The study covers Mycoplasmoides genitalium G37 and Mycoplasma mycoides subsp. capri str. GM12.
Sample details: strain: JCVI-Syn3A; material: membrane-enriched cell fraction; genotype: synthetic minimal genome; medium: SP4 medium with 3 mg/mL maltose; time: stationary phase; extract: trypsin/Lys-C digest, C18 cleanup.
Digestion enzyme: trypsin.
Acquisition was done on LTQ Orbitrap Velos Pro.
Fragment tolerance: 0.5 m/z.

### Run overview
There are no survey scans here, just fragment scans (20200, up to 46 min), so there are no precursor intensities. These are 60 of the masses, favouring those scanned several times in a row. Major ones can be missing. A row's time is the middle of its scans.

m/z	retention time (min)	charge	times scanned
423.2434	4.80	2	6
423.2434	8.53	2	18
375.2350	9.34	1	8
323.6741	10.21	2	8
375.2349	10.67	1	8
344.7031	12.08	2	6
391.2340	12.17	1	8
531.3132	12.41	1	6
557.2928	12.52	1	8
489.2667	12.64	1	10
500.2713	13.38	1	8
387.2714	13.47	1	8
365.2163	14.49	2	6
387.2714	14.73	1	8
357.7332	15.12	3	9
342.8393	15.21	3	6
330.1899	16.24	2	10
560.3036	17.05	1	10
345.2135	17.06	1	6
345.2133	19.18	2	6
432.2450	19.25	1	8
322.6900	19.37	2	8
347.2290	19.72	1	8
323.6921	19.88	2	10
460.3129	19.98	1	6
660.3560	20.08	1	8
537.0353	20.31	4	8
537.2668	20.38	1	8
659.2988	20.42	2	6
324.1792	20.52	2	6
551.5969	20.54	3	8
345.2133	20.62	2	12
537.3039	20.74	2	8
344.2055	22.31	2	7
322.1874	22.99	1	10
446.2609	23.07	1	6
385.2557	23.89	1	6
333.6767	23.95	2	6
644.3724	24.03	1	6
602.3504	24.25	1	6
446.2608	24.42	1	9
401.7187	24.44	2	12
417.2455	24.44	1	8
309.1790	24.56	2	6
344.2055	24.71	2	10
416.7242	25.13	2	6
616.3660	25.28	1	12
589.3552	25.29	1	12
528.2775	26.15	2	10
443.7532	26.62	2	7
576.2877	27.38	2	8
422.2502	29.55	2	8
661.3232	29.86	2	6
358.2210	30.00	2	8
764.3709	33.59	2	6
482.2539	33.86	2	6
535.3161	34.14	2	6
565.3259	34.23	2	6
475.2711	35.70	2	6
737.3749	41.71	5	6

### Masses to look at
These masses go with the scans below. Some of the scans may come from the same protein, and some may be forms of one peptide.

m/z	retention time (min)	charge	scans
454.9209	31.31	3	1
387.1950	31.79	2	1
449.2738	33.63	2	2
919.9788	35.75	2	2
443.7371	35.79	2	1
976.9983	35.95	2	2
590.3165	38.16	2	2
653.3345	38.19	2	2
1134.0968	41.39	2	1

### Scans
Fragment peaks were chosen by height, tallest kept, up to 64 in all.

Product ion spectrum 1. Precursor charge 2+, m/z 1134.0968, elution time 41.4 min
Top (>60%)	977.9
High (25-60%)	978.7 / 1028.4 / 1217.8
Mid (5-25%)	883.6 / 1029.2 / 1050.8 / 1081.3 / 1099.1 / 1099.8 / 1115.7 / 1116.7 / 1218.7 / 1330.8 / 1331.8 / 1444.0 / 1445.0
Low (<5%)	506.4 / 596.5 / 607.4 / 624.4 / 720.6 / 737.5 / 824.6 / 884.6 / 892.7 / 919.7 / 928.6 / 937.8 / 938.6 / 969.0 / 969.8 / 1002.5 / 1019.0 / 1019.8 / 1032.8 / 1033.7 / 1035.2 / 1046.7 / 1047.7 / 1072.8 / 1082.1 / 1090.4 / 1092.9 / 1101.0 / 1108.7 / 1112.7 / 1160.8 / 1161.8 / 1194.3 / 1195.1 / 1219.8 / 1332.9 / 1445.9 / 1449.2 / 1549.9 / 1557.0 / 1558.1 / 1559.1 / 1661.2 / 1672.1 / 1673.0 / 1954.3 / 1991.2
Ranking:
* IVTPGQDIILGNYYLTTEEK (prob. 0.99)
Protein: DNA-directed RNA polymerase subunit beta' (rpoC, Q6MRX5, Mycoplasma mycoides)
Identified fragments:
y4: 506.4
b6: 596.5
y5: 607.4
y6: 720.6
b8: 824.6
y7: 883.6
y7 isotope: 884.6
b9-H2O: 919.7
b9: 937.8
b9 isotope: 938.6
y17²⁺: 977.9
y18²⁺: 1028.4
b10-H2O: 1032.8
y8: 1046.7
y8 isotope: 1047.7
b10: 1050.8
y9: 1160.8
y9 isotope: 1161.8
y10: 1217.8
y10 isotope: 1218.7
y11: 1330.8
y11 isotope: 1331.8
y12: 1444.0
y13: 1557.0
y13 isotope: 1558.1
b15: 1661.2
y14: 1672.1
y14 isotope: 1673.0
y17: 1954.3

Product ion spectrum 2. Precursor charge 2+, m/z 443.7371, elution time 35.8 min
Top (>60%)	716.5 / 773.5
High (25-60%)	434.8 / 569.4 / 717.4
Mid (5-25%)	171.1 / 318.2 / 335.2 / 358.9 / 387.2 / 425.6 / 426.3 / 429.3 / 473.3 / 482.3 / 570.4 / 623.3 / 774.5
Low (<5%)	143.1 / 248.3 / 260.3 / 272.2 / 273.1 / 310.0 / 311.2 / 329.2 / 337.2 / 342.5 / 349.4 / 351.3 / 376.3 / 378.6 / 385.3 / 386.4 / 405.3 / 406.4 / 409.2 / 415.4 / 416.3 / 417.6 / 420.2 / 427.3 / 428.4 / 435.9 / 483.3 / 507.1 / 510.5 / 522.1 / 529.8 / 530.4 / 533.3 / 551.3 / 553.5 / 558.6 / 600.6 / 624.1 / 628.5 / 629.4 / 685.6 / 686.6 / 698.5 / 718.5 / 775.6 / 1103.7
Ranking:
* LGFSFSTK (prob. 0.99)
Protein: DNA-directed RNA polymerase subunit beta' (rpoC, Q6MRX5, Mycoplasma mycoides)
Identified fragments:
a2: 143.1
b2: 171.1
y2: 248.3
y3: 335.2
y6²⁺: 358.9
b4: 405.3
precursor-H2O²⁺: 434.8
y4: 482.3
y4 isotope: 483.3
y5: 569.4
y5 isotope: 570.4
y6: 716.5
y6 isotope: 717.4
y7: 773.5
y7 isotope: 774.5

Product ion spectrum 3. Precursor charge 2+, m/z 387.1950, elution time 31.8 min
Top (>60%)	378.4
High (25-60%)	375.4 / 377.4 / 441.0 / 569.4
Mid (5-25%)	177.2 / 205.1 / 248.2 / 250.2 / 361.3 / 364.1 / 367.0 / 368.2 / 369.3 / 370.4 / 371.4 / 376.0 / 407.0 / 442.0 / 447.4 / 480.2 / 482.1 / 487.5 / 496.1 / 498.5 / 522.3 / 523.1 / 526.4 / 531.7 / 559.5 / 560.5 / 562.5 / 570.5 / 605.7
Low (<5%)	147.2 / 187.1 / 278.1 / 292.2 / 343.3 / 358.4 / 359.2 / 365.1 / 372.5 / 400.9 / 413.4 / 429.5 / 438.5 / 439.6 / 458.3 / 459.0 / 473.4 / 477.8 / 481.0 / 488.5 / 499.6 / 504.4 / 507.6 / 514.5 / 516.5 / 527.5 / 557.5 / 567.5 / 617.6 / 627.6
Compared with scan 2, this peptide measures about 113.08 Da lighter. Shared peaks include scan 2's y2, y4 and y5. Moved by the same mass: scan 2's b4 to 292.2 (b3 here).
Ranking:
* GFSFSTK (prob. 0.95)
Protein: DNA-directed RNA polymerase subunit beta' (rpoC, Q6MRX5, Mycoplasma mycoides)
Identified fragments:
y1: 147.2
a2: 177.2
b2-H2O: 187.1
b2: 205.1
y2: 248.2
b3: 292.2
precursor-H2O²⁺: 378.4
y4: 482.1
b5: 526.4
b5 isotope: 527.5
y5: 569.4
y5 isotope: 570.5

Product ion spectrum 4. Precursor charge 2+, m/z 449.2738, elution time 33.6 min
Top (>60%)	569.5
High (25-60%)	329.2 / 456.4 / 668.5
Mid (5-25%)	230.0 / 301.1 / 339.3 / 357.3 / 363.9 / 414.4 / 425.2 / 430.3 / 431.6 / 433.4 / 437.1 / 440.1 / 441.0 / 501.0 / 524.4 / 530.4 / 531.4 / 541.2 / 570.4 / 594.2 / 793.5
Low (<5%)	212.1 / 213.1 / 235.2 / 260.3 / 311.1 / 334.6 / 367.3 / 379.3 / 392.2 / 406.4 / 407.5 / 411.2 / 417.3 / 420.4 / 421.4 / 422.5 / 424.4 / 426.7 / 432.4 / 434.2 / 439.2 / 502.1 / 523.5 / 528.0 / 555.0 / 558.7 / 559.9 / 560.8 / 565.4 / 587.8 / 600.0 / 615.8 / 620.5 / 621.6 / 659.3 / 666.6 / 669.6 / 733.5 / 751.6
Ranking:
* DNVIVPLK (prob. 0.99)
Protein: DNA-directed RNA polymerase subunit beta' (rpoC, Q6MRX5, Mycoplasma mycoides)
Identified fragments:
b2-H2O: 212.1
b2-NH3: 213.1
b2: 230.0
y2: 260.3
a3: 301.1
b3: 329.2
y3-H2O: 339.3
y3: 357.3
b4-NH3: 425.2
y4: 456.4
b5-NH3: 524.4
b5: 541.2
y5: 569.5
y5 isotope: 570.4
y6: 668.5
y6 isotope: 669.6
b7-H2O: 733.5
b7: 751.6

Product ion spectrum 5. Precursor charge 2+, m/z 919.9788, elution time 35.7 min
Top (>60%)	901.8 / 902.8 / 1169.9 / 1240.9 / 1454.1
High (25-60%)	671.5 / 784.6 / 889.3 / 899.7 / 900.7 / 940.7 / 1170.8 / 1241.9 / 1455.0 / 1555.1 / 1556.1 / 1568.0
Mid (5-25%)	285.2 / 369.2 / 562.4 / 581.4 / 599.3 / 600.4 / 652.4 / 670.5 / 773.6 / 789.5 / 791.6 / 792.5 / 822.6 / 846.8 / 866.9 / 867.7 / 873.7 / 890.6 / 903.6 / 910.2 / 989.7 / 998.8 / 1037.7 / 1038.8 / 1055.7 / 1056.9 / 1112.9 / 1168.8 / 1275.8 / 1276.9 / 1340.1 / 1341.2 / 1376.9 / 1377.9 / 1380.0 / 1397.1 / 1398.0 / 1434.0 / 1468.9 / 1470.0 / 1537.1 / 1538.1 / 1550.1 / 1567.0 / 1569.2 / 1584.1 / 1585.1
Ranking:
* FHTGGVAGNVDITQGLPR (prob. 0.99)
Protein: DNA-directed RNA polymerase subunit beta' (rpoC, Q6MRX5, Mycoplasma mycoides)
Identified fragments:
b6-H2O: 581.4
b7-H2O: 652.4
b7: 670.5
y6: 671.5
y7: 784.6
y17²⁺: 846.8
y8: 899.7
y8 isotope: 900.7
b10: 940.7
y9: 998.8
b11-H2O: 1037.7
b11: 1055.7
b11 isotope: 1056.9
y10: 1112.9
b12: 1168.8
y11: 1169.9
y11 isotope: 1170.8
y12: 1240.9
y12 isotope: 1241.9
y13: 1340.1
y13 isotope: 1341.2
y14-NH3 or b14-H2O: 1380.0
y14: 1397.1
b14: 1398.0
y15: 1454.1
y16-H2O: 1537.1
b16-H2O: 1550.1
y16: 1555.1
y16 isotope: 1556.1
b16: 1568.0
b16 isotope: 1569.2

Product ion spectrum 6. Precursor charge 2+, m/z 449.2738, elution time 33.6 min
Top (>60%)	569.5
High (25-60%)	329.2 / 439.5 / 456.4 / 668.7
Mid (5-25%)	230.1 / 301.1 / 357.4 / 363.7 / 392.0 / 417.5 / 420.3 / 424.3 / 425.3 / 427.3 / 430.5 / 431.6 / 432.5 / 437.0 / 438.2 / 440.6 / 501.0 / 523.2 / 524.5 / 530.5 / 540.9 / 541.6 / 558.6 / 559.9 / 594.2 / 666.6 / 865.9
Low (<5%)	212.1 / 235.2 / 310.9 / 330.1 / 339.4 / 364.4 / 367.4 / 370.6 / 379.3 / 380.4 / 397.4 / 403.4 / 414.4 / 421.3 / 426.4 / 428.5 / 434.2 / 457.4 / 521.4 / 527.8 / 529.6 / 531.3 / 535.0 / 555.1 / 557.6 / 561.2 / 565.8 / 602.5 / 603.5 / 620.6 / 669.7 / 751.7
Same precursor as scan 4 and at about the same time. Recurring here: that scan's b2, b3, b5, b7, y3, y4, y5 and y6.
Ranking:
* DNVIVPLK (prob. 0.99)
Protein: DNA-directed RNA polymerase subunit beta' (rpoC, Q6MRX5, Mycoplasma mycoides)
Identified fragments:
b2-H2O: 212.1
b2: 230.1
b3: 329.2
y3-H2O: 339.4
y3: 357.4
b4-H2O: 424.3
b4-NH3: 425.3
b4-NH3 isotope: 426.4
y4-NH3: 439.5
y4: 456.4
y4 isotope: 457.4
b5-NH3: 524.5
b5: 541.6
y5: 569.5
y6: 668.7
y6 isotope: 669.7
b7: 751.7

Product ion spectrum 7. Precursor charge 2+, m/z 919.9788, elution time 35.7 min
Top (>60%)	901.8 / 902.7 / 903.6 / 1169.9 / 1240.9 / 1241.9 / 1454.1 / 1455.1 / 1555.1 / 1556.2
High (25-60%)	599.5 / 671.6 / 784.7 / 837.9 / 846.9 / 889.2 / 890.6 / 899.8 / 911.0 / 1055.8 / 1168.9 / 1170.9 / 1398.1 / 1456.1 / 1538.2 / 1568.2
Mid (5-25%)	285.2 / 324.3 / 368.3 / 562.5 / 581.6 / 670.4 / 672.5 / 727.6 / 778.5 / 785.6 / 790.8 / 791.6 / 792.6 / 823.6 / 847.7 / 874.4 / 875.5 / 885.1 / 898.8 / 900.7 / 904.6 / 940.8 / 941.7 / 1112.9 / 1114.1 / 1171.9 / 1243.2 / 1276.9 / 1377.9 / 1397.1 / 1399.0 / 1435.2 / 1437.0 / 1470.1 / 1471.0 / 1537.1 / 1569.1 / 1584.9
Same precursor as scan 5 and at about the same time. Recurring here: that scan's y8, y10, y11, y12, y14, y15, y16 and y17²⁺.
Ranking:
* FHTGGVAGNVDITQGLPR (prob. 0.99)
Protein: DNA-directed RNA polymerase subunit beta' (rpoC, Q6MRX5, Mycoplasma mycoides)
Identified fragments:
b6-H2O: 581.6
b6: 599.5
y6: 671.6
y6 isotope: 672.5
b8: 727.6
y7: 784.7
y7 isotope: 785.6
b9-H2O: 823.6
y17-H2O²⁺: 837.9
y17²⁺: 846.9
y8: 899.8
y8 isotope: 900.7
b10: 940.8
b11: 1055.8
y10: 1112.9
b12: 1168.9
y11: 1169.9
y11 isotope: 1170.9
y12: 1240.9
y12 isotope: 1241.9
y14: 1397.1
b14: 1398.1
b14 isotope: 1399.0
b15-H2O or y15-NH3: 1437.0
y15: 1454.1
y15 isotope: 1455.1
y16-H2O: 1537.1
y16: 1555.1
y16 isotope: 1556.2
b16: 1568.2
b16 isotope: 1569.1

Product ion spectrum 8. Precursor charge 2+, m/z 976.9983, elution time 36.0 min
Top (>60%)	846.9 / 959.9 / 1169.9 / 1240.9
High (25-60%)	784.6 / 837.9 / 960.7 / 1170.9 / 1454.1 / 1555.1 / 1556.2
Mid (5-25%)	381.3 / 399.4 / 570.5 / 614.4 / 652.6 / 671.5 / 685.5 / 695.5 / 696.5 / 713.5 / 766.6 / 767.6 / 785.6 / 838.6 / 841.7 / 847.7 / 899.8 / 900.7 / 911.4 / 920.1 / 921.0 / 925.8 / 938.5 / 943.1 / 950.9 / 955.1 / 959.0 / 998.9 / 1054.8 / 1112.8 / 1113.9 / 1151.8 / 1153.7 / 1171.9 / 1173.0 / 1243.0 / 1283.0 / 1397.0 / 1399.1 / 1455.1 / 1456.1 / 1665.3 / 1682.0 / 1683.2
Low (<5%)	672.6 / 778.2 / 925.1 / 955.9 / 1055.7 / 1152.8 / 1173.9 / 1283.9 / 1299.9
Relative to scan 5, this peptide measures about 114.04 Da heavier. Recurring here: that scan's y9, y10, y11, y12, y14, y15, y16 and y17²⁺. Moved by the same mass: that scan's b10 to 1054.8 (b11 here), b12 to 1283.0 (b13 here), b16 to 1682.0 (b17 here).
Ranking:
* NFHTGGVAGNVDITQGLPR (prob. 0.99)
Protein: DNA-directed RNA polymerase subunit beta' (rpoC, Q6MRX5, Mycoplasma mycoides)
Identified fragments:
b3-H2O: 381.3
b3: 399.4
y5: 570.5
b6: 614.4
y6: 671.5
y6 isotope: 672.6
a7: 685.5
b7-H2O: 695.5
b7: 713.5
y16²⁺: 778.2
b8 or y7: 784.6
y17-H2O²⁺: 837.9
b9: 841.7
y17²⁺: 846.9
y8: 899.8
y18-H2O²⁺: 911.4
y9: 998.9
b11: 1054.8
b11 isotope: 1055.7
y10: 1112.8
y10 isotope: 1113.9
y11: 1169.9
y11 isotope: 1170.9
y12: 1240.9
b13: 1283.0
b13 isotope: 1283.9
y14: 1397.0
y15: 1454.1
y15 isotope: 1455.1
y16: 1555.1
y16 isotope: 1556.2
b17: 1682.0

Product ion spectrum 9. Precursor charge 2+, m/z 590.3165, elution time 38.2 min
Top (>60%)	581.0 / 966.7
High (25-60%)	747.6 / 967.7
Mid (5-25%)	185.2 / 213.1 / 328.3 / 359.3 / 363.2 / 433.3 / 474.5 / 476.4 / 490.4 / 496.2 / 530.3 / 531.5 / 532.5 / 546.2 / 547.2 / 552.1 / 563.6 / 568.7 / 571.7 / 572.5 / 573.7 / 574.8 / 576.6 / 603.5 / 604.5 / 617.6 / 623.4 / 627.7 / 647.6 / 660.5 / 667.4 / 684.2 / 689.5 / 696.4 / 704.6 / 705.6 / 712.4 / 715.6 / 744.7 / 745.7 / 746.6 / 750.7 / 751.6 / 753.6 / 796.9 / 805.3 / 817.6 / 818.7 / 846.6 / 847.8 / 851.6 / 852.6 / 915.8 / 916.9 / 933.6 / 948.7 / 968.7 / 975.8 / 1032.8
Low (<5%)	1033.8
Ranking:
* GFEVSAIIDTK (prob. 0.80)
* none of these (prob. 0.20)
Protein: DNA-directed RNA polymerase subunit beta' (rpoC, Q6MRX5, Mycoplasma mycoides), if the peptide is right
Identified fragments:
y3: 363.2
b4: 433.3
y4: 476.4
precursor-H2O²⁺: 581.0
y6: 660.5
b7: 704.6
y7: 747.6
b8: 817.6
y8: 846.6
y9: 975.8

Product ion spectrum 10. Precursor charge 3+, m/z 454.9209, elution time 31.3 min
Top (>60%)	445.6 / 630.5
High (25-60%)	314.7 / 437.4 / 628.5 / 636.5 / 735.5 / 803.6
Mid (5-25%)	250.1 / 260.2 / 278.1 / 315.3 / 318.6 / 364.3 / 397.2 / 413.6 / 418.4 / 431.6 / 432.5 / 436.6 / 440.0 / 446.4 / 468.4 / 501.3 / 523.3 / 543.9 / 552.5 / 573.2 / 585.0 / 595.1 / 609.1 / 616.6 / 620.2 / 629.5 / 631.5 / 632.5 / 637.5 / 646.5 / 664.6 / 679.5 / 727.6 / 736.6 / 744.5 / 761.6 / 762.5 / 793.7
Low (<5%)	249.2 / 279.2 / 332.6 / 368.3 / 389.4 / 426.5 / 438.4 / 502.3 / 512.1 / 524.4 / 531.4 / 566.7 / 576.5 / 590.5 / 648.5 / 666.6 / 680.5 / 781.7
Ranking:
* (cam)-HDNVIVPLKDR (prob. 0.45)
* H(cam)DNVIVPLKDR (prob. 0.40)
* none of these (prob. 0.15)
Too few site-determining ions to place the modification firmly.
Protein: DNA-directed RNA polymerase subunit beta' (rpoC, Q6MRX5, Mycoplasma mycoides)
Identified fragments (top candidate):
y5²⁺: 314.7
y6²⁺: 364.3
y3: 418.4
b4: 523.3
b4 isotope: 524.4
y4: 531.4
y10²⁺: 585.0
b10²⁺: 595.1
y5: 628.5
y5 isotope: 629.5
b5: 636.5
b5 isotope: 637.5
y6: 727.6
b6: 735.5
b6 isotope: 736.6

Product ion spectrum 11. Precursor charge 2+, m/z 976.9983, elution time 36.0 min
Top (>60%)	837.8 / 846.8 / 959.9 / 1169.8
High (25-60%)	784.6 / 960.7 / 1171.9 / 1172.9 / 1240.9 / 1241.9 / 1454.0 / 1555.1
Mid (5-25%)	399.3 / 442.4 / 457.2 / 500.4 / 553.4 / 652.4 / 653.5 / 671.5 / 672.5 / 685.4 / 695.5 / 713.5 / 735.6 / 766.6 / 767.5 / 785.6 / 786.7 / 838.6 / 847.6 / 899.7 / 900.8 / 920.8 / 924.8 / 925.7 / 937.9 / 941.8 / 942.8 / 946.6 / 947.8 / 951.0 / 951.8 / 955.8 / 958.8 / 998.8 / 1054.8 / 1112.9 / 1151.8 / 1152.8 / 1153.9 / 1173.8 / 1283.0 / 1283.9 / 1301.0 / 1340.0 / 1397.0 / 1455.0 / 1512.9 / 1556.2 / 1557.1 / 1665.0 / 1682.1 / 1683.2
Same precursor as scan 8 and at about the same time. Recurring here: that scan's y9, y10, y11, y12, y14, y15, y16 and y17²⁺.
Ranking:
* NFHTGGVAGNVDITQGLPR (prob. 0.99)
Protein: DNA-directed RNA polymerase subunit beta' (rpoC, Q6MRX5, Mycoplasma mycoides)
Identified fragments:
b3: 399.3
y4: 442.4
b4: 500.4
y5-NH3: 553.4
y6: 671.5
y6 isotope: 672.5
b7-H2O: 695.5
b7: 713.5
b8-H2O: 766.6
b8-NH3: 767.5
b8 or y7: 784.6
y17-H2O²⁺: 837.8
y17²⁺: 846.8
y8: 899.7
y8 isotope: 900.8
b10: 955.8
y9: 998.8
b11: 1054.8
y10: 1112.9
y11: 1169.8
y12: 1240.9
y12 isotope: 1241.9
b13: 1283.0
b13 isotope: 1283.9
y13: 1340.0
y14: 1397.0
y15: 1454.0
y15 isotope: 1455.0
y16: 1555.1
y16 isotope: 1556.2
b17-NH3: 1665.0
b17: 1682.1

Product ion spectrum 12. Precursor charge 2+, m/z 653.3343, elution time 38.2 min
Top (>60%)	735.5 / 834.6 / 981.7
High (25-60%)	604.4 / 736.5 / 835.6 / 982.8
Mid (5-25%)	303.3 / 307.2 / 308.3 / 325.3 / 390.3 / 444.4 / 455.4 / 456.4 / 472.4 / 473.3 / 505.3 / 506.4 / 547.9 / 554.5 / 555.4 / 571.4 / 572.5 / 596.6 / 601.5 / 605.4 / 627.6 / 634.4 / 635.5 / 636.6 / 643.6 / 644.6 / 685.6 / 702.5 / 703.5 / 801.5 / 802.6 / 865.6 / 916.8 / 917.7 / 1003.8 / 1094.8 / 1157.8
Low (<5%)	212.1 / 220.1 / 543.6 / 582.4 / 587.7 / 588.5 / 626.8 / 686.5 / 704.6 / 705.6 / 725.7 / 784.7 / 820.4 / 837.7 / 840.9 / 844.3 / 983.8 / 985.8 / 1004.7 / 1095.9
Ranking:
* NPIFVMVDSGAR (prob. 0.99)
Protein: DNA-directed RNA polymerase subunit beta' (rpoC, Q6MRX5, Mycoplasma mycoides)
Identified fragments:
b2: 212.1
y3: 303.3
b3-NH3: 308.3
b3: 325.3
y4: 390.3
a4: 444.4
b4-NH3: 455.4
b4: 472.4
b4 isotope: 473.3
y5: 505.3
y5 isotope: 506.4
y10²⁺: 547.9
b5-NH3: 554.5
b5: 571.4
b5 isotope: 572.5
y11²⁺: 596.6
y6: 604.4
y6 isotope: 605.4
precursor-H2O²⁺: 644.6
b6-NH3: 685.6
b6-NH3 isotope: 686.5
b6: 702.5
b6 isotope: 703.5
y7: 735.5
y7 isotope: 736.5
b7-NH3: 784.7
b7: 801.5
b7 isotope: 802.6
y8: 834.6
y8 isotope: 835.6
y9: 981.7
y9 isotope: 982.8
b9-H2O: 985.8
y10: 1094.8
y10 isotope: 1095.9

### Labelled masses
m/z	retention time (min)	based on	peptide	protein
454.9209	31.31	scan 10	(cam)-HDNVIVPLKDR (site uncertain)	rpoC
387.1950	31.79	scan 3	GFSFSTK	rpoC
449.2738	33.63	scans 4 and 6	DNVIVPLK	rpoC
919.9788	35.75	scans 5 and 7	FHTGGVAGNVDITQGLPR	rpoC
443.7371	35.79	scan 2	LGFSFSTK	rpoC
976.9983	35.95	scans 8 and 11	NFHTGGVAGNVDITQGLPR	rpoC
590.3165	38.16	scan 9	GFEVSAIIDTK (uncertain)	rpoC, if the peptide is right
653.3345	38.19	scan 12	NPIFVMVDSGAR	rpoC
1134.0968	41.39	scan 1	IVTPGQDIILGNYYLTTEEK	rpoC

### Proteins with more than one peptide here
- Scans 1, 2, 3, 4, 5, 6, 7, 8, 10, 11 and 12: 8 peptides of DNA-directed RNA polymerase subunit beta' (rpoC, Q6MRX5, Mycoplasma mycoides). These scans cover residues 542-561, 701-708, 781-792, 891-901 and 996-1014 of its 1255 residues. Scan 9 may belong here too.